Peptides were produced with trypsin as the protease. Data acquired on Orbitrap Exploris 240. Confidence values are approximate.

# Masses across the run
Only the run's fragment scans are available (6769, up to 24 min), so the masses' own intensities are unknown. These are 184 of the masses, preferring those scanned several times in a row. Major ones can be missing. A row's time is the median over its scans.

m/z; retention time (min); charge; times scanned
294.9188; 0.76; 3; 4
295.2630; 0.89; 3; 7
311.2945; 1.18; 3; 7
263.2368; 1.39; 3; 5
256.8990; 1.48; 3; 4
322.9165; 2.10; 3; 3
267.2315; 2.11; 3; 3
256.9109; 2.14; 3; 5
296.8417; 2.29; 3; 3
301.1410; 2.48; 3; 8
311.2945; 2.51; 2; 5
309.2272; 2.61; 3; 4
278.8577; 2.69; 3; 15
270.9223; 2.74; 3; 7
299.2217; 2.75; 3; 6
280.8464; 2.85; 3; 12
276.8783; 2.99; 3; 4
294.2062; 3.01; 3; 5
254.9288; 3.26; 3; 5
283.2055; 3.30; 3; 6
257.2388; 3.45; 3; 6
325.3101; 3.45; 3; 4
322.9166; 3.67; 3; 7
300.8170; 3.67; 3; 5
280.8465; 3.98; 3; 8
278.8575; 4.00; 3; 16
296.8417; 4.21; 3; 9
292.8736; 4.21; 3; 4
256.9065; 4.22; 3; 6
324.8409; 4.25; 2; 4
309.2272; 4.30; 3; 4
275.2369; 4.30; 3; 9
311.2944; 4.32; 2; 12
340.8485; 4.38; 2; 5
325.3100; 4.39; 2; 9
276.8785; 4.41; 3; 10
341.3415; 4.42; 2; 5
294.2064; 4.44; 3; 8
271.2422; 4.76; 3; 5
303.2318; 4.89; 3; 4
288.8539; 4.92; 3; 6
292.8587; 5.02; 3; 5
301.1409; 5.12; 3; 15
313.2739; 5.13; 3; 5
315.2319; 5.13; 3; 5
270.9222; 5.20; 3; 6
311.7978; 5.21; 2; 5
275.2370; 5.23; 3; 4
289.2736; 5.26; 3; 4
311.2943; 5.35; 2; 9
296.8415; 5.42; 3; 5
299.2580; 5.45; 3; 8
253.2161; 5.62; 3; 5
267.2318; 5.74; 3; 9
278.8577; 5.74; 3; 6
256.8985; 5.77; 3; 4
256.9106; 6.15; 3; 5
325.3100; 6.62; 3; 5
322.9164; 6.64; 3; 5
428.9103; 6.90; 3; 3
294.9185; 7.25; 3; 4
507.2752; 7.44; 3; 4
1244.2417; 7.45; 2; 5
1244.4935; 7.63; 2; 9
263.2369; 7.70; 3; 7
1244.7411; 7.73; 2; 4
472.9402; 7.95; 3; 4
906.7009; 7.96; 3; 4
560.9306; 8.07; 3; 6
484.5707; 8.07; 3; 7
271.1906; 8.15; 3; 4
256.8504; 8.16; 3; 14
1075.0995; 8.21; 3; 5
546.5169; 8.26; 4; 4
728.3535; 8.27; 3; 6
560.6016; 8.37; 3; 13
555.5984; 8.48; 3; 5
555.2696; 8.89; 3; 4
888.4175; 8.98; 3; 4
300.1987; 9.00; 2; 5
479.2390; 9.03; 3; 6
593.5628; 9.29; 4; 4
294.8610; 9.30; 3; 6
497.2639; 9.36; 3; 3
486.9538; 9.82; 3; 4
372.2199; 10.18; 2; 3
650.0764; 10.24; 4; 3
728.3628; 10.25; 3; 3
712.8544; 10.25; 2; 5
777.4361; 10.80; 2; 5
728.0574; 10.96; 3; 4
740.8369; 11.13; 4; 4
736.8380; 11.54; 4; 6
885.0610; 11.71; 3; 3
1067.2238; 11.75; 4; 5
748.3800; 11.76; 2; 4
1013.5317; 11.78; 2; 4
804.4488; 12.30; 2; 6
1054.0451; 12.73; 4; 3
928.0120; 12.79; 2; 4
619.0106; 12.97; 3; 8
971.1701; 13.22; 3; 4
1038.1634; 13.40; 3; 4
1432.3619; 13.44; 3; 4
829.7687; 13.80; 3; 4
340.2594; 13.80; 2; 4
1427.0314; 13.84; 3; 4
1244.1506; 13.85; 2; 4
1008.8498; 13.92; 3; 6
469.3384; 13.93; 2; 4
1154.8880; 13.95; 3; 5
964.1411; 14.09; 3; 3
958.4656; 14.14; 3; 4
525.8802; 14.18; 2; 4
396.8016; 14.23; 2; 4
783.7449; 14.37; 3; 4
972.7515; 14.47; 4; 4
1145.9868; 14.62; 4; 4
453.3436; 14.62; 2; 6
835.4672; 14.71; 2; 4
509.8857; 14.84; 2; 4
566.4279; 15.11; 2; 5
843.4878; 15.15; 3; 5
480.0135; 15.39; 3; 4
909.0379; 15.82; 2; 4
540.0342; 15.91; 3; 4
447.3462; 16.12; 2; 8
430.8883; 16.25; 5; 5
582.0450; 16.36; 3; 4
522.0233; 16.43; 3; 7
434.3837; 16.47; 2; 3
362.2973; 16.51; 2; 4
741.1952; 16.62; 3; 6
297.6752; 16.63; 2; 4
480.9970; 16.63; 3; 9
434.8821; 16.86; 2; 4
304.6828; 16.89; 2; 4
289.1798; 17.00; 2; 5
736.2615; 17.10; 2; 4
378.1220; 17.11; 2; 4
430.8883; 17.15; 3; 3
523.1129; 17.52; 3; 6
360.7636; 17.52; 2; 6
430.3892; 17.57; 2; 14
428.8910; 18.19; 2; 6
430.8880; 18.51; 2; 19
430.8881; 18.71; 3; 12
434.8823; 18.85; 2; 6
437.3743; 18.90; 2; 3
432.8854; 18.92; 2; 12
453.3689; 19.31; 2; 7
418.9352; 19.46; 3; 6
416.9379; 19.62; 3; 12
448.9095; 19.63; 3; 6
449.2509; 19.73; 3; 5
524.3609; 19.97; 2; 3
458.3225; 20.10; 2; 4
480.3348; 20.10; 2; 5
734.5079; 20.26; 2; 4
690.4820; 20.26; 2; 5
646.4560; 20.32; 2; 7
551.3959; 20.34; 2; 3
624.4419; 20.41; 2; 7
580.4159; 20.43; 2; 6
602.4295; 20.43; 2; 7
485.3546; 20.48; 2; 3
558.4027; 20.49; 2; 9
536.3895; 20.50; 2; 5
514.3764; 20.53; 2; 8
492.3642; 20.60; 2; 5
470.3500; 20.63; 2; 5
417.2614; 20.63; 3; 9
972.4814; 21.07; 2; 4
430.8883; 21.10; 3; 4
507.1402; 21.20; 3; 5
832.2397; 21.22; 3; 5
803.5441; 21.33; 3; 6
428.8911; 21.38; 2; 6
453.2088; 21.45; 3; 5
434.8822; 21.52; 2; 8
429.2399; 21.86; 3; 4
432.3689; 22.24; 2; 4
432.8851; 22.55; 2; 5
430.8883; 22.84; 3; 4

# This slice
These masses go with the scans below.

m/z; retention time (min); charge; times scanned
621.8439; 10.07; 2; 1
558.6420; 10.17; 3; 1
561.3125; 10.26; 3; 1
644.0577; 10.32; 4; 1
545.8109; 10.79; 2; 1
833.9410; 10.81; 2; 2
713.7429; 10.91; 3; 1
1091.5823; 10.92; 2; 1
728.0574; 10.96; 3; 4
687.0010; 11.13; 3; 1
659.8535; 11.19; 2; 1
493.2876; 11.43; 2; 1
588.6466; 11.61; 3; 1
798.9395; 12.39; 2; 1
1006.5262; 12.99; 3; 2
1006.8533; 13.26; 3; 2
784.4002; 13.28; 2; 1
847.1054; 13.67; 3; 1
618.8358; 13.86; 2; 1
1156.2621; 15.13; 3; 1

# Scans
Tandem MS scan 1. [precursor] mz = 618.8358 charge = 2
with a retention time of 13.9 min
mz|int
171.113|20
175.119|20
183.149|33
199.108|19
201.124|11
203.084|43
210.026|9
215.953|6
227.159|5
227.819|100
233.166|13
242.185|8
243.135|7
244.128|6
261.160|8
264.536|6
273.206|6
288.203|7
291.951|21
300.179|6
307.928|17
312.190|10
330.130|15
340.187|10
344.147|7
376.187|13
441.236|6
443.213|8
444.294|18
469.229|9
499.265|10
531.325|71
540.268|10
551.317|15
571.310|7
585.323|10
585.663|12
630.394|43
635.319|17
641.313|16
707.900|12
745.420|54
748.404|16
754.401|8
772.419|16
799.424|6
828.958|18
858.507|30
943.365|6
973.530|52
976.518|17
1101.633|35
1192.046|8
Ions assigned: [(175.119, "y1 +R"), (288.203, "y2 +I"), (635.319, "y5 +SEM"), (748.404, "y6 +I"), (976.518, "y8 +DI"), (261.160, "b2 +LF"), (376.187, "b3 +D"), (233.166, "a2")]
Sequences that fit:
1. LFDIISEMIR - 0.90
Further peaks fit a co-eluting peptide: TPLEEAIKDIDVSGVLR, 3+, precursor 619.01. Ions: b2 199.108, b3 312.190, b4 441.236, y4 444.294, y5 531.325, y6 630.394, b6 641.313, y7 745.420, b7 754.401, y8 858.507, y9 973.530, y10 1101.633

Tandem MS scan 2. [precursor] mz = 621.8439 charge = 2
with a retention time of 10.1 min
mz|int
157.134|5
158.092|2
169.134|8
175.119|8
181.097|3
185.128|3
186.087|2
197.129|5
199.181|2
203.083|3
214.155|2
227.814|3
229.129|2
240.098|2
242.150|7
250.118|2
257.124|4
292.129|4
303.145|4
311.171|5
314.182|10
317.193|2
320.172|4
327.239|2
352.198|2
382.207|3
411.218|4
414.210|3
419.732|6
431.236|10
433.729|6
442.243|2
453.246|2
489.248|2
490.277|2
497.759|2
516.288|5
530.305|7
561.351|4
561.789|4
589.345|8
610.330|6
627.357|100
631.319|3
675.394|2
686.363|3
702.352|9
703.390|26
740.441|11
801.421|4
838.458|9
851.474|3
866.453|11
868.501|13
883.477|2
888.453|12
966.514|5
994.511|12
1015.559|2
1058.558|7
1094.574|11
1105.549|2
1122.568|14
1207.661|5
Ions assigned: [(175.119, "y1 +R"), (317.193, "y3 +AA"), (516.288, "y5 +AQ"), (631.319, "y6 +D"), (702.352, "y7 +A"), (801.421, "y8 +V"), (888.453, "y9 +S"), (1058.558, "y11 +GL"), (185.128, "b2 +AL"), (242.150, "b3 +G"), (158.092, "y1-NH3"), (229.129, "y2-NH3"), (157.134, "a2"), (214.155, "a3")]
Sequences that fit:
1. ALGLSVADAQAAR - 0.99
Further peaks fit a co-eluting peptide: YRLGVNYQQIPVNAAR, 3+, precursor 621.34. Ions: b2 320.172, y4 431.236, b4 490.277, y5 530.305, b5 589.345, y6 627.357, b6 703.390, y7 740.441, b7 866.453, y8 868.501, b8 994.511, b9 1122.568

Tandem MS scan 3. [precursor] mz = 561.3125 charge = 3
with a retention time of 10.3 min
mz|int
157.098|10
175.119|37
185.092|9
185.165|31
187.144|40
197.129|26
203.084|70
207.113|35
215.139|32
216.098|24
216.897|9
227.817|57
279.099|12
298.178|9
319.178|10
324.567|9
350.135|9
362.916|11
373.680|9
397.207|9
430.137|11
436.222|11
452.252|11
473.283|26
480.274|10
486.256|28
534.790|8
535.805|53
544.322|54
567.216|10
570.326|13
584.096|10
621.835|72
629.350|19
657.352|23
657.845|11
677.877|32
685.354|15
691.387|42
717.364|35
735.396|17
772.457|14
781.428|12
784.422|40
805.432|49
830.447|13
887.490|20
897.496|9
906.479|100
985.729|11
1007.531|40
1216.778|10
Ions assigned: [(175.119, "y1 +R"), (717.364, "y8"), (830.447, "y9 +L"), (629.350, "y13++"), (677.877, "y14++ +P"), (452.252, "y14+++"), (735.396, "y15++ +D"), (185.165, "a2")]
Sequences that fit:
1. VLDPLADKLGAAQGASR - 0.90

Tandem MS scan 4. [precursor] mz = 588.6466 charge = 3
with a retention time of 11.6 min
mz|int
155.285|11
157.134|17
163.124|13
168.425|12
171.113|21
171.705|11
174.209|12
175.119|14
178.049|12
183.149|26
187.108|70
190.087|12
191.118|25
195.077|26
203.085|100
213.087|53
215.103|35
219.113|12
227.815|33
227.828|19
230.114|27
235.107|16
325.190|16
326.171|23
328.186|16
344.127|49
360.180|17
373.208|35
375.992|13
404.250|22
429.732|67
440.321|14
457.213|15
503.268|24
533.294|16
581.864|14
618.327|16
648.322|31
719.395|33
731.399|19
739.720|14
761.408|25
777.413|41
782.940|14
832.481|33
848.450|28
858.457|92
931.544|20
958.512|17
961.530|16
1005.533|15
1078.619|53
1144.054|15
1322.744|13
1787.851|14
Ions assigned: [(404.250, "y3 +KEK"), (719.395, "y6 +DTV"), (832.481, "y7 +I"), (931.544, "y8 +V"), (1078.619, "y9 +F"), (1322.744, "y11 +MI"), (230.114, "b2 +TQ"), (213.087, "b2-NH3")]
Sequences that fit:
1. TQPDMIFVIDTVKEK - 0.99

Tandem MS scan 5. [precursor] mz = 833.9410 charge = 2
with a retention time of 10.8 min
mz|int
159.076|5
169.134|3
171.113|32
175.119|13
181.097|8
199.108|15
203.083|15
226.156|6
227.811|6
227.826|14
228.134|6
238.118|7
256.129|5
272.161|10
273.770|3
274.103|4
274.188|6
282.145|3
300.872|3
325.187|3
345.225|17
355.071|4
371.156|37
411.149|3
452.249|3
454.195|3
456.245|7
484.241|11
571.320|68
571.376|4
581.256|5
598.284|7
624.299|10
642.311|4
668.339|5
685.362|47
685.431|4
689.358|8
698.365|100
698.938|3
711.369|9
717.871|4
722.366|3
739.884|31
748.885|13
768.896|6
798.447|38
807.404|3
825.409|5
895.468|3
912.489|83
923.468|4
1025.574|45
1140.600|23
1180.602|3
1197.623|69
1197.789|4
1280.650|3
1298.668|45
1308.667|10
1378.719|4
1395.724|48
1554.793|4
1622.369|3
Ions assigned: [(175.119, "y1 +R"), (274.188, "y2 +V"), (345.225, "y3 +A"), (571.320, "y5 +PE"), (685.362, "y6 +N"), (798.447, "y7 +L"), (912.489, "y8 +N"), (1025.574, "y9 +I"), (1140.600, "y10 +D"), (1197.623, "y11 +G"), (1298.668, "y12 +T"), (1395.724, "y13 +P"), (698.365, "y13++"), (748.885, "y14++ +T"), (171.113, "b2 +IG"), (272.161, "b3 +T"), (642.311, "b7"), (668.339, "y6-NH3"), (895.468, "y8-NH3"), (1180.602, "y11-NH3"), (1280.650, "y12-H2O"), (689.358, "y13-H2O++"), (739.884, "y14-H2O++"), (452.249, "b5-H2O"), (624.299, "b7-H2O"), (159.076, "int(GT)"), (181.097, "int(TP-H2O)"), (199.108, "int(TP)"), (228.134, "int(IN)"), (238.118, "int(GTP-H2O)"), (256.129, "int(GTP)"), (274.103, "int(TGD)"), (325.187, "int(LNP)"), (371.156, "int(PTGD)"), (456.245, "int(DINL)"), (484.241, "int(PTGDI)"), (598.284, "int(PTGDIN)")]
Sequences that fit:
1. IGTPTGDINLNPEAVR - 0.99

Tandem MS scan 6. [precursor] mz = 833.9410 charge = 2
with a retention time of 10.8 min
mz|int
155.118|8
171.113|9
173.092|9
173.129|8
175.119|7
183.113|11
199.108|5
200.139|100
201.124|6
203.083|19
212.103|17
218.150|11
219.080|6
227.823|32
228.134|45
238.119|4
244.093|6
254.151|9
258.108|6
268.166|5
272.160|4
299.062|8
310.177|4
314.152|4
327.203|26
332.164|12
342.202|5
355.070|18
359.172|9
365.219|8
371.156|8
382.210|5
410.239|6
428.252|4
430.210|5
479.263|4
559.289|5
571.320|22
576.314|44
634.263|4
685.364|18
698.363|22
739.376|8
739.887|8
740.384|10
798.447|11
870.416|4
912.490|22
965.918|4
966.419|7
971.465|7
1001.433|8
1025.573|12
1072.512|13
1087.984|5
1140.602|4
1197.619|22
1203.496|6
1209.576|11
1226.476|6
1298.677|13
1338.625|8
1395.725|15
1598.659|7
The same precursor as scan 5 and at about the same time. The peaks in common include that scan's y7, y8, y9, y10, y11, y12, y13 and y13++.
Ions assigned: [(175.119, "y1 +R"), (571.320, "y5"), (685.364, "y6 +N"), (798.447, "y7 +L"), (912.490, "y8 +N"), (1025.573, "y9 +I"), (1140.602, "y10 +D"), (1197.619, "y11 +G"), (1298.677, "y12 +T"), (1395.725, "y13 +P"), (698.363, "y13++"), (171.113, "b2 +IG"), (272.160, "b3 +T"), (739.887, "y14-H2O++"), (254.151, "b3-H2O"), (371.156, "int(PTGD)"), (740.384, "y14-H2O++ M+1")]
Sequences that fit:
1. IGTPTGDINLNPEAVR - 0.99

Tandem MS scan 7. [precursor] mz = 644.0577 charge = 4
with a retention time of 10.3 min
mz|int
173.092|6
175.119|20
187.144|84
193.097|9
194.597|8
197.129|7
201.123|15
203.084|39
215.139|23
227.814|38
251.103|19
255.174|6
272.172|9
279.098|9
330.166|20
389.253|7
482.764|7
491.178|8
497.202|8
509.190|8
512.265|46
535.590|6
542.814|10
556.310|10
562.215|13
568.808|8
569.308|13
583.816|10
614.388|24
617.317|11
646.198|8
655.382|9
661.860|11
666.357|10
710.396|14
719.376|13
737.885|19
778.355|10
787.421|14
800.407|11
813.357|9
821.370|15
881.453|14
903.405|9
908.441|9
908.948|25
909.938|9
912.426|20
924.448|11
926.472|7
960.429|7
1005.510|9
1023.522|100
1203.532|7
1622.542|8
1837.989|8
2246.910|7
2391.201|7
Ions assigned: [(175.119, "y1 +R"), (389.253, "y3 +TL"), (666.357, "y5 +NY"), (912.426, "y7 +MD"), (821.370, "y13++"), (556.310, "b5"), (655.382, "b6 +V")]
Sequences that fit:
1. KLEGQVNYSYNDHIMDNYTLR - 0.90

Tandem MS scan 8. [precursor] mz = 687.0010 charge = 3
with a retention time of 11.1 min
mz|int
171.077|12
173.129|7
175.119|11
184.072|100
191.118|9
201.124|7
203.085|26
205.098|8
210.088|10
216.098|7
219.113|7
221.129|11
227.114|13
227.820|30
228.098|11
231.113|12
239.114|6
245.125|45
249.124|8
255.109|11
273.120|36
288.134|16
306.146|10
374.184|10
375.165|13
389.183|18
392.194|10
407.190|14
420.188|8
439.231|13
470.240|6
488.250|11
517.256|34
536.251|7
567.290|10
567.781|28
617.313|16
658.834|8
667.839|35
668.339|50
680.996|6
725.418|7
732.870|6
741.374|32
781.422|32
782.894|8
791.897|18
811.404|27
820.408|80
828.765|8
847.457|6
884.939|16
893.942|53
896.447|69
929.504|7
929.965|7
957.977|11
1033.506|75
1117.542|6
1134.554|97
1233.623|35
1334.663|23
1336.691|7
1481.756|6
Ions assigned: [(175.119, "y1 +R"), (439.231, "y3 +YT"), (567.290, "y4 +Q"), (668.339, "y5 +T"), (781.422, "y6 +I"), (896.447, "y7 +D"), (1033.506, "y8 +H"), (517.256, "y8++"), (1134.554, "y9 +T"), (567.781, "y9++"), (1233.623, "y10 +V"), (617.313, "y10++"), (1334.663, "y11 +T"), (667.839, "y11++"), (741.374, "y12++ +F"), (791.897, "y13++ +T"), (820.408, "y14++ +G"), (893.942, "y15++ +F"), (957.977, "y17++ +GA"), (273.120, "b4"), (420.188, "b5 +F"), (658.834, "y11-H2O++"), (782.894, "y13-H2O++"), (811.404, "y14-H2O++"), (884.939, "y15-H2O++"), (184.072, "b3-H2O"), (255.109, "b4-H2O"), (245.125, "a4"), (392.194, "a5"), (680.996, "prec-H2O+++"), (173.129, "int(TV-CO)"), (191.118, "int(AF-CO)"), (201.124, "int(TV)"), (205.098, "int(FG)"), (216.098, "int(SGA)"), (219.113, "int(AF)"), (221.129, "int(TF-CO)"), (231.113, "int(TF-H2O)"), (239.114, "int(TH)"), (249.124, "int(TF)"), (288.134, "int(FGT-H2O)"), (306.146, "int(FGT)"), (407.190, "int(GTFT)")]
Sequences that fit:
1. GSGAFGTFTVTHDITQYTR - 0.99

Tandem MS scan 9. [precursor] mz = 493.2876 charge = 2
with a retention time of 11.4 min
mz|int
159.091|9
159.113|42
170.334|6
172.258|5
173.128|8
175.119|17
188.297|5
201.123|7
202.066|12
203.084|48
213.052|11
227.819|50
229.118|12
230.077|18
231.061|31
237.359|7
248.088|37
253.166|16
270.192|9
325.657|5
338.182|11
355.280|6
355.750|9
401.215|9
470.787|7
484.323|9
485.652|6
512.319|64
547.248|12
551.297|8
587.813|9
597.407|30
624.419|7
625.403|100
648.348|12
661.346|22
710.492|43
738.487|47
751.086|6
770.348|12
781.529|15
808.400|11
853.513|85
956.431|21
Ions assigned: [(248.088, "y2 +DN"), (270.192, "b2 +IR"), (512.319, "b4 +LE"), (625.403, "b5 +L"), (738.487, "b6 +L"), (853.513, "b7 +D"), (230.077, "y2-H2O"), (231.061, "y2-NH3"), (253.166, "b2-NH3"), (355.280, "a3"), (484.323, "a4"), (597.407, "a5"), (710.492, "a6"), (201.123, "int(LD-CO)"), (229.118, "int(LD)")]
Sequences that fit:
1. IRLELLDN - 0.99

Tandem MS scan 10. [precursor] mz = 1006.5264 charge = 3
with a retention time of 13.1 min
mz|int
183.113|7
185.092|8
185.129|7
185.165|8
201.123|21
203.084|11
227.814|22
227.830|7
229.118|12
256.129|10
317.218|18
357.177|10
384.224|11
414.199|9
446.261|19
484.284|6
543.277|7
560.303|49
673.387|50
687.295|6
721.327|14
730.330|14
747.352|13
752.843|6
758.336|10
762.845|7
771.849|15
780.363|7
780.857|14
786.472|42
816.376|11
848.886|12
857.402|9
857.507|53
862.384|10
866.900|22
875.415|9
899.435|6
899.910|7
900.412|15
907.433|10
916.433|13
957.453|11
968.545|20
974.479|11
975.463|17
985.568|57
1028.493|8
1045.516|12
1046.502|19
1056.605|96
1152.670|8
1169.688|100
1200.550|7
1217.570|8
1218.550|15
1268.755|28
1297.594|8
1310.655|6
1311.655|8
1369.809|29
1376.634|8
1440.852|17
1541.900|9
Ions assigned: [(317.218, "y3 +GIK"), (446.261, "y4 +E"), (560.303, "y5 +N"), (673.387, "y6 +L"), (786.472, "y7 +I"), (857.507, "y8 +A"), (985.568, "y9 +Q"), (1056.605, "y10 +A"), (1169.688, "y11 +L"), (1268.755, "y12 +V"), (1369.809, "y13 +T"), (1440.852, "y14 +A"), (1541.900, "y15 +T"), (229.118, "b2 +EV"), (974.479, "b9"), (1045.516, "b10 +A"), (1217.570, "b12 +GD"), (875.415, "b18++"), (543.277, "y5-NH3"), (968.545, "y9-NH3"), (484.284, "y9-H2O++"), (1152.670, "y11-NH3"), (957.453, "b9-NH3"), (1028.493, "b10-NH3"), (730.330, "b15-NH3++"), (780.363, "b16-H2O++"), (780.857, "b16-NH3++"), (816.376, "b17-NH3++"), (866.900, "b18-NH3++"), (916.433, "b19-NH3++"), (201.123, "a2"), (185.129, "int(IA)"), (357.177, "int(LNE)"), (384.224, "int(LAQA)"), (414.199, "int(NDIA)")]
Sequences that fit:
1. EVSSKTNDIAGDGTTTATVLAQAILNEGIK - 0.98

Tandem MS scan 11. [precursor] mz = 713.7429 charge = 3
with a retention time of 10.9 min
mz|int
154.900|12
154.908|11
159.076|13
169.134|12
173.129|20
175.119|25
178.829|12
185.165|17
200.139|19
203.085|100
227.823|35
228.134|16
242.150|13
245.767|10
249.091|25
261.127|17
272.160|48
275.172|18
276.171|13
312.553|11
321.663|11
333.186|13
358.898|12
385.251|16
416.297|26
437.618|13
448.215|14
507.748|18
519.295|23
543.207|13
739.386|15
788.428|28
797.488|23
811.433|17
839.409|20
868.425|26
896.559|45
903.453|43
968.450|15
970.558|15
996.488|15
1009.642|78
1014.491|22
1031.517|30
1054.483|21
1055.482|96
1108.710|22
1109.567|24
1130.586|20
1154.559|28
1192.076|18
Ions assigned: [(416.297, "y3 +LRK"), (788.428, "y6 +QED"), (903.453, "y7 +D"), (1031.517, "y8 +Q"), (1130.586, "y9 +V"), (797.488, "b7"), (896.559, "b8 +V"), (1009.642, "b9 +L"), (1108.710, "b10 +V"), (200.139, "y3-NH3++"), (1014.491, "y8-NH3"), (507.748, "y8-NH3++"), (173.129, "a2")]
Sequences that fit:
1. SILIRDVVLVQDQEDLRK - 0.90
Further peaks fit a co-eluting peptide: SALVSEYNIDASR, 2+, precursor 712.85. Ions: b2 159.076, y1 175.119, b3 272.160, y3 333.186, y4 448.215, y9 1054.483

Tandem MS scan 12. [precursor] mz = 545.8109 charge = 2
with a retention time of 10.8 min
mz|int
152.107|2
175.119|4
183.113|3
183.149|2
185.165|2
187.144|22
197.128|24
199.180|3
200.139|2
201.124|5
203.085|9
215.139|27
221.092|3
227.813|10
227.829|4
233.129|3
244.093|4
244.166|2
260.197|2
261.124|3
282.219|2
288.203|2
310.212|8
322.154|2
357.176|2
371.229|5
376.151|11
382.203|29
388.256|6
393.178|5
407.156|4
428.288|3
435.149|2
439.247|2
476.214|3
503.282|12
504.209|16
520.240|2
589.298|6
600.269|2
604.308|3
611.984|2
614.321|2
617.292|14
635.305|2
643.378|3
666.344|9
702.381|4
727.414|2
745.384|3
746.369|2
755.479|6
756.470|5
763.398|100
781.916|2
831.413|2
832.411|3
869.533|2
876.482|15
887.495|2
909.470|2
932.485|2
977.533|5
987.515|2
Ions assigned: [(260.197, "y2 +LK"), (388.256, "y3 +Q"), (503.282, "y4 +D"), (666.344, "y5 +Y"), (763.398, "y6 +P"), (382.203, "y6++"), (876.482, "y7 +I"), (977.533, "y8 +T"), (215.139, "b2 +LT"), (371.229, "y3-NH3"), (745.384, "y6-H2O"), (746.369, "y6-NH3"), (197.128, "b2-H2O"), (310.212, "b3-H2O"), (187.144, "a2"), (233.129, "int(PY-CO)"), (244.093, "int(DQ)"), (261.124, "int(PY)"), (357.176, "int(DQL)"), (376.151, "int(PYD)"), (407.156, "int(YDQ)"), (504.209, "int(PYDQ)"), (520.240, "int(YDQL)"), (617.292, "int(PYDQL)")]
Sequences that fit:
1. LTIPYDQLK - 0.99

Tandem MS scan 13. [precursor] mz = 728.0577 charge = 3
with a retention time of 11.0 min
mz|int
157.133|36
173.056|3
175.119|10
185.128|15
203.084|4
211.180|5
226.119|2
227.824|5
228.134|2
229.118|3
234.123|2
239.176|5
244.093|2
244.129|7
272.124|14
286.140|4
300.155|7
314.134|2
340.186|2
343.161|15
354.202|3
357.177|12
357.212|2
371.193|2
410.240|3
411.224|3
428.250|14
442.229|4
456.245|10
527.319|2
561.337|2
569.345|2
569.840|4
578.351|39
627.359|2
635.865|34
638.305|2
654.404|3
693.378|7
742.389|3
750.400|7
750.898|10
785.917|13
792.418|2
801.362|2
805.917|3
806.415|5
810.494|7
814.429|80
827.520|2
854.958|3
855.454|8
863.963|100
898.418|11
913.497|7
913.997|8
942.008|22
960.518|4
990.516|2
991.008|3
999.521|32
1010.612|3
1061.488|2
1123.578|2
Ions assigned: [(175.119, "y1 +R"), (827.520, "y7"), (578.351, "y10++ +QTV"), (635.865, "y11++ +D"), (693.378, "y12++ +D"), (750.400, "y13++ +N"), (785.917, "y14++ +A"), (814.429, "y15++ +G"), (863.963, "y16++ +V"), (913.497, "y17++ +V"), (942.008, "y18++ +G"), (999.521, "y19++ +D"), (185.128, "b2 +AL"), (300.155, "b3 +D"), (357.177, "b4 +G"), (456.245, "b5 +V"), (654.404, "y5-NH3"), (810.494, "y7-NH3"), (1010.612, "y9-NH3"), (569.345, "y10-H2O++"), (569.840, "y10-NH3++"), (805.917, "y15-NH3++"), (854.958, "y16-H2O++"), (855.454, "y16-NH3++"), (990.516, "y19-H2O++"), (991.008, "y19-NH3++"), (157.133, "a2"), (428.250, "a5"), (173.056, "int(DG)"), (228.134, "int(NI)"), (229.118, "int(LD)"), (244.093, "int(DQ)"), (272.124, "int(DGV)"), (286.140, "int(LDG)"), (357.212, "int(TVGV)"), (371.193, "int(DGVV)"), (750.898, "y13++ M+1"), (806.415, "y15-NH3++ M+1"), (913.997, "y17++ M+1")]
Sequences that fit:
1. ALDGVVGANDDQTVGVNILRR - 0.99
Further peaks fit a co-eluting peptide: KAVVYPSTNYYPYGWGYR, 3+, precursor 728.69. Ions: b5 561.337, y5 638.305, y6 801.362, y7 898.418, b9 960.518, y8 1061.488, b10 1123.578

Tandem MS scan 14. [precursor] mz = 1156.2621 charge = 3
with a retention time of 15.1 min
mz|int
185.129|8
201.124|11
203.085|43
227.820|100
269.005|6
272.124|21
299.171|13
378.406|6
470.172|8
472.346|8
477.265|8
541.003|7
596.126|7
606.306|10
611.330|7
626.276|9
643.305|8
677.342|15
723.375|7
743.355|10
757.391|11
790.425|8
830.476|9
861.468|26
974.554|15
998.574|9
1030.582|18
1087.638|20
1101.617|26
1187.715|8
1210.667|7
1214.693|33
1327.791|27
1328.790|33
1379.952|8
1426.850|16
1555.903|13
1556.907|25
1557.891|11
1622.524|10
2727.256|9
Ions assigned: [(477.265, "y5"), (606.306, "y6 +E"), (677.342, "y7 +A"), (790.425, "y8 +L"), (861.468, "y9 +A"), (974.554, "y10 +L"), (1087.638, "y11 +I"), (185.129, "b2 +AL"), (299.171, "b3 +N")]
Sequences that fit:
1. ALNLADSFAQKAGDEFLSTDWVILALAETGATK - 0.90

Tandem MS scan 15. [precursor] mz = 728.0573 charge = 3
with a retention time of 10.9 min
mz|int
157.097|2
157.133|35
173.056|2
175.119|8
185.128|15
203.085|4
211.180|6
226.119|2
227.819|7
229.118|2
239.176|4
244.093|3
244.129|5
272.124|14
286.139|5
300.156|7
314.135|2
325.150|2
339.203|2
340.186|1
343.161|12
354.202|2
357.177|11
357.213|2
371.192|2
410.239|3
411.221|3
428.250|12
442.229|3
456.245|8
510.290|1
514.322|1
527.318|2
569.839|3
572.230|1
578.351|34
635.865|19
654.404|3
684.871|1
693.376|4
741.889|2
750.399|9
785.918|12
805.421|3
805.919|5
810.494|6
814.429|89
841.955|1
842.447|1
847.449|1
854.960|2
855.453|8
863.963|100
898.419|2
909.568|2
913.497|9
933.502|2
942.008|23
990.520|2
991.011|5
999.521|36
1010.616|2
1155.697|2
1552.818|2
Same precursor as scan 13 and at about the same time. Recurring here: scan 13's y12++, y13++, y14++, y15++, y16++, y17++, y18++ and y19++.
Ions assigned: [(175.119, "y1 +R"), (514.322, "y9++"), (1155.697, "y10 +Q"), (578.351, "y10++"), (635.865, "y11++ +D"), (693.376, "y12++ +D"), (750.399, "y13++ +N"), (785.918, "y14++ +A"), (814.429, "y15++ +G"), (863.963, "y16++ +V"), (913.497, "y17++ +V"), (942.008, "y18++ +G"), (999.521, "y19++ +D"), (185.128, "b2 +AL"), (300.156, "b3 +D"), (357.177, "b4 +G"), (456.245, "b5 +V"), (654.404, "y5-NH3"), (810.494, "y7-NH3"), (909.568, "y8-NH3"), (1010.616, "y9-NH3"), (569.839, "y10-NH3++"), (684.871, "y12-NH3++"), (741.889, "y13-NH3++"), (1552.818, "y14-H2O"), (805.421, "y15-H2O++"), (805.919, "y15-NH3++"), (854.960, "y16-H2O++"), (855.453, "y16-NH3++"), (933.502, "y18-NH3++"), (990.520, "y19-H2O++"), (991.011, "y19-NH3++"), (157.133, "a2"), (428.250, "a5"), (157.097, "int(GV)"), (173.056, "int(DG)"), (229.118, "int(LD)"), (244.093, "int(DQ)"), (272.124, "int(DGV)"), (286.139, "int(LDG)"), (357.213, "int(TVGV)"), (371.192, "int(DGVV)")]
Sequences that fit:
1. ALDGVVGANDDQTVGVNILRR - 0.99

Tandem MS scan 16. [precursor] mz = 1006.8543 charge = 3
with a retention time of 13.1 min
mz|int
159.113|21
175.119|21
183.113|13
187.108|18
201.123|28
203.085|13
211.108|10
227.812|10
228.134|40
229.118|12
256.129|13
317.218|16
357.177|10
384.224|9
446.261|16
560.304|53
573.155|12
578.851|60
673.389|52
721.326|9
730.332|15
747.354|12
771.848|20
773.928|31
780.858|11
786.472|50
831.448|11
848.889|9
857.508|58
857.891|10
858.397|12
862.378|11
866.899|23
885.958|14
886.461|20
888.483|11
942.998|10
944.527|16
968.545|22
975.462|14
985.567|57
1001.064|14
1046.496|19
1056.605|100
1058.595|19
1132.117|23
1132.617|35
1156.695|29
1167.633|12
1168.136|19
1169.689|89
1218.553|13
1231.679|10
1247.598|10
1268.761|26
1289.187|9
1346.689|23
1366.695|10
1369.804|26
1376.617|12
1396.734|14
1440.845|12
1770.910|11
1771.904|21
Compared with scan 10, this peptide measures about 0.98 Da heavier. Recurring here: scan 10's y7, y8, y9, y10, y11, y12, y13 and y14. Shifted by that mass: scan 10's b9 to 975.462, b10 to 1046.496, b12 to 1218.553.
Ions assigned: [(317.218, "y3 +GIK"), (159.113, "y3++"), (446.261, "y4 +E"), (560.304, "y5 +N"), (673.389, "y6 +L"), (786.472, "y7 +I"), (857.508, "y8 +A"), (985.567, "y9 +Q"), (1056.605, "y10 +A"), (1169.689, "y11 +L"), (1268.761, "y12 +V"), (1369.804, "y13 +T"), (1440.845, "y14 +A"), (229.118, "b2 +EV"), (747.354, "b7"), (862.378, "b8 +D"), (975.462, "b9 +I"), (1046.496, "b10 +A"), (1218.553, "b12 +GD"), (1376.617, "b14 +GT"), (968.545, "y9-NH3"), (211.108, "b2-H2O"), (730.332, "b7-NH3"), (780.858, "b16-H2O++"), (866.899, "b18-H2O++"), (201.123, "a2"), (187.108, "int(VS)"), (228.134, "int(LN)"), (357.177, "int(LNE)"), (384.224, "int(LAQA)")]
Sequences that fit:
1. EVSSKTN(+0.98)DIAGDGTTTATVLAQAILNEGIK - 0.95

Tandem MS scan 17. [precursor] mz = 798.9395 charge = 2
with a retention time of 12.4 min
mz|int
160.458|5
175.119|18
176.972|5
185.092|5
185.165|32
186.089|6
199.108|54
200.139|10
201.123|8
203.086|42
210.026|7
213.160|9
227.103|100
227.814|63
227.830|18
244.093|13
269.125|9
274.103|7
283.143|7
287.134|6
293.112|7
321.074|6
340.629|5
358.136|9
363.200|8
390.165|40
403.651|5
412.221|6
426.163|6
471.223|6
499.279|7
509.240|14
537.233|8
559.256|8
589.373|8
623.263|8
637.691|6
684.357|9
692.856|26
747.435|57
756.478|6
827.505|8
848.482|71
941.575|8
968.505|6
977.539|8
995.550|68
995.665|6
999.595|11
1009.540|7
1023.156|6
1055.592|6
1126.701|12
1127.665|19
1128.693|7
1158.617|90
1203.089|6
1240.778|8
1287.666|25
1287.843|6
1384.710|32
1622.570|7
Ions assigned: [(175.119, "y1 +R"), (363.200, "y3 +TS"), (589.373, "y5 +LL"), (747.435, "y7 +GT"), (848.482, "y8 +T"), (995.550, "y9 +F"), (1158.617, "y10 +Y"), (1287.666, "y11 +E"), (1384.710, "y12 +P"), (692.856, "y12++"), (213.160, "b2 +LV"), (977.539, "y9-H2O"), (185.165, "a2"), (199.108, "int(PE-CO)"), (227.103, "int(PE)"), (293.112, "int(EY)"), (390.165, "int(PEY)"), (537.233, "int(PEYF)")]
Sequences that fit:
1. LVPEYFTGTLLTSR - 0.99

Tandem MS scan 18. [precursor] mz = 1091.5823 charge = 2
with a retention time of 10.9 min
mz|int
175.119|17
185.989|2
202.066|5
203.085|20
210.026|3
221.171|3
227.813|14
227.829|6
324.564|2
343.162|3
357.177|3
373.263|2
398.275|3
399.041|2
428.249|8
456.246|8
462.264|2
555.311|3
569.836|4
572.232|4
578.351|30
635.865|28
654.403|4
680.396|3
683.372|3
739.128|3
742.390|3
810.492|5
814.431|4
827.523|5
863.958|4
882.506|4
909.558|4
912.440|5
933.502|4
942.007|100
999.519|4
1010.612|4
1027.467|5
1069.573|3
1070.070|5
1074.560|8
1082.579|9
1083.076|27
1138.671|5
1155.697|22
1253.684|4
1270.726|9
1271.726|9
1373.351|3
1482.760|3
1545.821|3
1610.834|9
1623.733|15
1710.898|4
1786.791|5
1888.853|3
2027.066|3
Same neutral mass as scan 15, in a different charge state and at about the same time. Recurring here: scan 15's y1, y10, y10++, y11++, y15++, y16++, y18++ and y19++.
Ions assigned: [(175.119, "y1 +R"), (827.523, "y7"), (1155.697, "y10 +QTV"), (578.351, "y10++"), (1270.726, "y11 +D"), (635.865, "y11++"), (814.431, "y15++"), (863.958, "y16++ +V"), (942.007, "y18++ +GV"), (999.519, "y19++ +D"), (357.177, "b4"), (456.246, "b5 +V"), (555.311, "b6 +V"), (683.372, "b8 +GA"), (912.440, "b10 +ND"), (1027.467, "b11 +D"), (654.403, "y5-NH3"), (810.492, "y7-NH3"), (909.558, "y8-NH3"), (1010.612, "y9-NH3"), (1138.671, "y10-NH3"), (569.836, "y10-NH3++"), (1253.684, "y11-NH3"), (1482.760, "y13-NH3"), (1610.834, "y15-NH3"), (933.502, "y18-NH3++"), (428.249, "a5"), (1082.579, "prec-H2O++"), (1083.076, "prec-NH3++"), (1271.726, "y11 M+1")]
Sequences that fit:
1. ALDGVVGANDDQTVGVNILRR - 0.99

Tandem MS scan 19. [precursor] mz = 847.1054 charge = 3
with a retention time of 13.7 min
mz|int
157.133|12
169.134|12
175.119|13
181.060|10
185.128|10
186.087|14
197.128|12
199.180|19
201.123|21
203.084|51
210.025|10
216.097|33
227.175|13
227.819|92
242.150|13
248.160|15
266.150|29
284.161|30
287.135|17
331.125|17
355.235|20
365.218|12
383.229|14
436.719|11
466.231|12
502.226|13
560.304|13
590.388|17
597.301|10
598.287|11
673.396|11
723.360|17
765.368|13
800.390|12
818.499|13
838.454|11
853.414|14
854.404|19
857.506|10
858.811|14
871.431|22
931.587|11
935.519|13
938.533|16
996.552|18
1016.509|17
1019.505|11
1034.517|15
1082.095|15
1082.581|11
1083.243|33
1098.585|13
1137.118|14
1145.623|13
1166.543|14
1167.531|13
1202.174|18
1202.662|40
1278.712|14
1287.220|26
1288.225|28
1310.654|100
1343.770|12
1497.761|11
Ions assigned: [(466.231, "y4"), (1166.543, "y11"), (227.175, "b2 +IL"), (1034.517, "b11"), (1016.509, "b11-H2O"), (199.180, "a2")]
Sequences that fit:
1. ILSGAFTAGDTILISAENGELDFGK - 0.60
2. another sequence or form - 0.40

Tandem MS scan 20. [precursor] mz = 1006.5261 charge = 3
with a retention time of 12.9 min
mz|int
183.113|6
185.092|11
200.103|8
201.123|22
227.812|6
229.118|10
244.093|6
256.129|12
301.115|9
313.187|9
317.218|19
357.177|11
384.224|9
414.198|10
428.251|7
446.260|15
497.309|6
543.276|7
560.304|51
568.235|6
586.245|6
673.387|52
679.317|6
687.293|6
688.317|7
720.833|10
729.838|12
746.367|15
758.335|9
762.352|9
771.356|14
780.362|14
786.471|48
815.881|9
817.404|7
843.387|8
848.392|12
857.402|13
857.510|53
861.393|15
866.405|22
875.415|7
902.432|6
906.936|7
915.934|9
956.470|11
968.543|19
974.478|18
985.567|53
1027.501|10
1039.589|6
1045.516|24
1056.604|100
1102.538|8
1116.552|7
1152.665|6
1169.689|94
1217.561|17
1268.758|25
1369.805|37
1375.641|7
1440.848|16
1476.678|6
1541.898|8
The same precursor as scan 10 and at about the same time. The peaks in common include that scan's y8, y9, y10, y11, y12, y13, y14 and y15.
Ions assigned: [(317.218, "y3 +GIK"), (446.260, "y4 +E"), (560.304, "y5 +N"), (673.387, "y6 +L"), (786.471, "y7 +I"), (857.510, "y8 +A"), (985.567, "y9 +Q"), (1056.604, "y10 +A"), (1169.689, "y11 +L"), (1268.758, "y12 +V"), (1369.805, "y13 +T"), (1440.848, "y14 +A"), (1541.898, "y15 +T"), (229.118, "b2 +EV"), (746.367, "b7"), (861.393, "b8 +D"), (974.478, "b9 +I"), (1045.516, "b10 +A"), (1102.538, "b11 +G"), (1217.561, "b12 +D"), (1375.641, "b14 +GT"), (688.317, "b14++"), (1476.678, "b15 +T"), (875.415, "b18++ +TAT"), (1116.552, "b23++"), (428.251, "y4-H2O"), (543.276, "y5-NH3"), (968.543, "y9-NH3"), (1152.665, "y11-NH3"), (843.387, "b8-H2O"), (956.470, "b9-H2O"), (1027.501, "b10-H2O"), (679.317, "b14-H2O++"), (729.838, "b15-H2O++"), (780.362, "b16-H2O++"), (815.881, "b17-H2O++"), (866.405, "b18-H2O++"), (915.934, "b19-H2O++"), (201.123, "a2"), (200.103, "int(AQ)"), (244.093, "int(NE)"), (301.115, "int(NEG)"), (313.187, "int(LAQ)"), (357.177, "int(LNE)"), (384.224, "int(LAQA)"), (414.198, "int(NDIA)")]
Sequences that fit:
1. EVSSKTNDIAGDGTTTATVLAQAILNEGIK - 0.99

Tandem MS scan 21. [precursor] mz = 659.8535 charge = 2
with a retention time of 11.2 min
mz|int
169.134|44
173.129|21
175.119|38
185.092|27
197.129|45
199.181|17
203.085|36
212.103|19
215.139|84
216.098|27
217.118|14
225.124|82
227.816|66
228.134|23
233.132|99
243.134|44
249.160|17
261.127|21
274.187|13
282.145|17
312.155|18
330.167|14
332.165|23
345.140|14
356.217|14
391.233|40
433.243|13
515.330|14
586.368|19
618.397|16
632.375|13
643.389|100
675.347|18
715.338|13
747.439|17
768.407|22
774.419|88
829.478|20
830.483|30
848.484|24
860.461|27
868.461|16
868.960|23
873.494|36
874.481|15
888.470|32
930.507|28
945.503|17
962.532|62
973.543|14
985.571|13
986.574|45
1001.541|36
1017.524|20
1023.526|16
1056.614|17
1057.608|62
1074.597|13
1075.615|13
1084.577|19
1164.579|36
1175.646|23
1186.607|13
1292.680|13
Ions assigned: [(217.118, "y2 +TP"), (675.347, "b5"), (774.419, "b6 +V"), (873.494, "b7 +V"), (930.507, "b8 +G"), (1001.541, "b9 +A"), (1084.577, "b10-H2O"), (1186.607, "b11-NH3"), (973.543, "a9")]
Sequences that fit:
1. RIEFEVVGATTP - 0.90
Further peaks fit a co-eluting peptide: EISLKDKFENMGAQLVR, 3+, precursor 660.02. Ions: y1 175.119, b2 243.134, y2 274.187, b3 330.167, y4 515.330, y5 586.368, y6 643.389, y8 888.470, y10 1164.579, y11 1292.680

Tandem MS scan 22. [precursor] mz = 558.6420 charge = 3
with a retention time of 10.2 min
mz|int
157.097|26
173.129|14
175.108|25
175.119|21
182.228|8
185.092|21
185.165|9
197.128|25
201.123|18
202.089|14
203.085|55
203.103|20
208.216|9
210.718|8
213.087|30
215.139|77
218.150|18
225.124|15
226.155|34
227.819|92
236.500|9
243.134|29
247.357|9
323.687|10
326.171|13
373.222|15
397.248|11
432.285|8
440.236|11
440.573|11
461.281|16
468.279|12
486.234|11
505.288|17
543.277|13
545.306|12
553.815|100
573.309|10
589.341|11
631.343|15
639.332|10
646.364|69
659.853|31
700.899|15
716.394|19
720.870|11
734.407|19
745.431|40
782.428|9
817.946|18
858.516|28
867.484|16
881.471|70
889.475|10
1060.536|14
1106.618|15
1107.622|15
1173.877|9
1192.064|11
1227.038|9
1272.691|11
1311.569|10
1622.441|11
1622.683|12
Ions assigned: [(218.150, "y2 +AK"), (432.285, "y4 +TI"), (734.407, "y7 +SSQ"), (881.471, "y8 +F"), (505.288, "y9++ +K"), (1106.618, "y10 +P"), (553.815, "y10++"), (659.853, "y12++ +PD"), (440.236, "y12+++"), (716.394, "y13++ +L"), (243.134, "b2 +EI"), (201.123, "y2-NH3"), (545.306, "y10-NH3++"), (225.124, "b2-H2O"), (215.139, "a2"), (326.171, "int(LPD)"), (373.222, "int(PKF)"), (440.573, "y12+++ M+1"), (1107.622, "y10 M+1")]
Sequences that fit:
1. EILPDPKFSSQTIAK - 0.99
Further peaks fit a co-eluting peptide: TTPSIVAYKDGEILVGQSAKR, 4+, precursor 559.06. Ions: y1 175.119, b2 203.103, y4 461.281, y5 589.341, y6 646.364, y7 745.431, y8 858.516, y12 1272.691

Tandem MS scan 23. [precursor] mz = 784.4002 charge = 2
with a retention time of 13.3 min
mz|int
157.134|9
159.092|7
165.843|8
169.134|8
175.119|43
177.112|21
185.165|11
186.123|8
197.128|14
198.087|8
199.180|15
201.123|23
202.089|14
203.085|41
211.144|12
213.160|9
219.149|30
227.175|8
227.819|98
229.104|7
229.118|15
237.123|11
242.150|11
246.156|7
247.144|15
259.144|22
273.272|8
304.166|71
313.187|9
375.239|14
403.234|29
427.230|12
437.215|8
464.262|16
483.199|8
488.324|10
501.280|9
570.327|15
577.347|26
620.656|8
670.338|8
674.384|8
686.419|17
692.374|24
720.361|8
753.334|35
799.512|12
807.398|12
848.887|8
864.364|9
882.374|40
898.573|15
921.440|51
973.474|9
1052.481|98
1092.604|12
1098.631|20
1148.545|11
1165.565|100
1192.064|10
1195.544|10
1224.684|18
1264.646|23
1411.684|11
Ions assigned: [(175.119, "y1 +R"), (246.156, "y2 +A"), (464.262, "y4 +FA"), (577.347, "y5 +I"), (692.374, "y6 +D"), (807.398, "y7 +D"), (921.440, "y8 +N"), (1052.481, "y9 +M"), (1165.565, "y10 +L"), (1264.646, "y11 +V"), (304.166, "b3 +GVF"), (403.234, "b4 +V"), (1148.545, "y10-NH3"), (375.239, "a4"), (185.165, "int(VL-CO)"), (201.123, "int(DI-CO)"), (213.160, "int(VL)"), (219.149, "int(VF-CO)"), (229.118, "int(DI)"), (247.144, "int(VF)")]
Sequences that fit:
1. GVFVLMNDDIFAAR - 0.99

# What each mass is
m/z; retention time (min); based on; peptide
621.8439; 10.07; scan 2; ALGLSVADAQAAR
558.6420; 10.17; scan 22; EILPDPKFSSQTIAK
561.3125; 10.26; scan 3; VLDPLADKLGAAQGASR
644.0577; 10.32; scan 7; KLEGQVNYSYNDHIMDNYTLR
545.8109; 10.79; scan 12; LTIPYDQLK
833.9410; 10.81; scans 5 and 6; IGTPTGDINLNPEAVR
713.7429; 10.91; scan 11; SILIRDVVLVQDQEDLRK
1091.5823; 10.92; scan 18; ALDGVVGANDDQTVGVNILRR
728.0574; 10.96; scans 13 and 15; ALDGVVGANDDQTVGVNILRR
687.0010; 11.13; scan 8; GSGAFGTFTVTHDITQYTR
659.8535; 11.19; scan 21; RIEFEVVGATTP
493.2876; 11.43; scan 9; IRLELLDN
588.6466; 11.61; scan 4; TQPDMIFVIDTVKEK
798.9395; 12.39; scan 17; LVPEYFTGTLLTSR
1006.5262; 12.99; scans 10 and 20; EVSSKTNDIAGDGTTTATVLAQAILNEGIK
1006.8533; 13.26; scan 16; EVSSKTN(+0.98)DIAGDGTTTATVLAQAILNEGIK
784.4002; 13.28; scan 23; GVFVLMNDDIFAAR
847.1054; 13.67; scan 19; ILSGAFTAGDTILISAENGELDFGK (uncertain)
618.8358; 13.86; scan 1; LFDIISEMIR
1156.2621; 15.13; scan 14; ALNLADSFAQKAGDEFLSTDWVILALAETGATK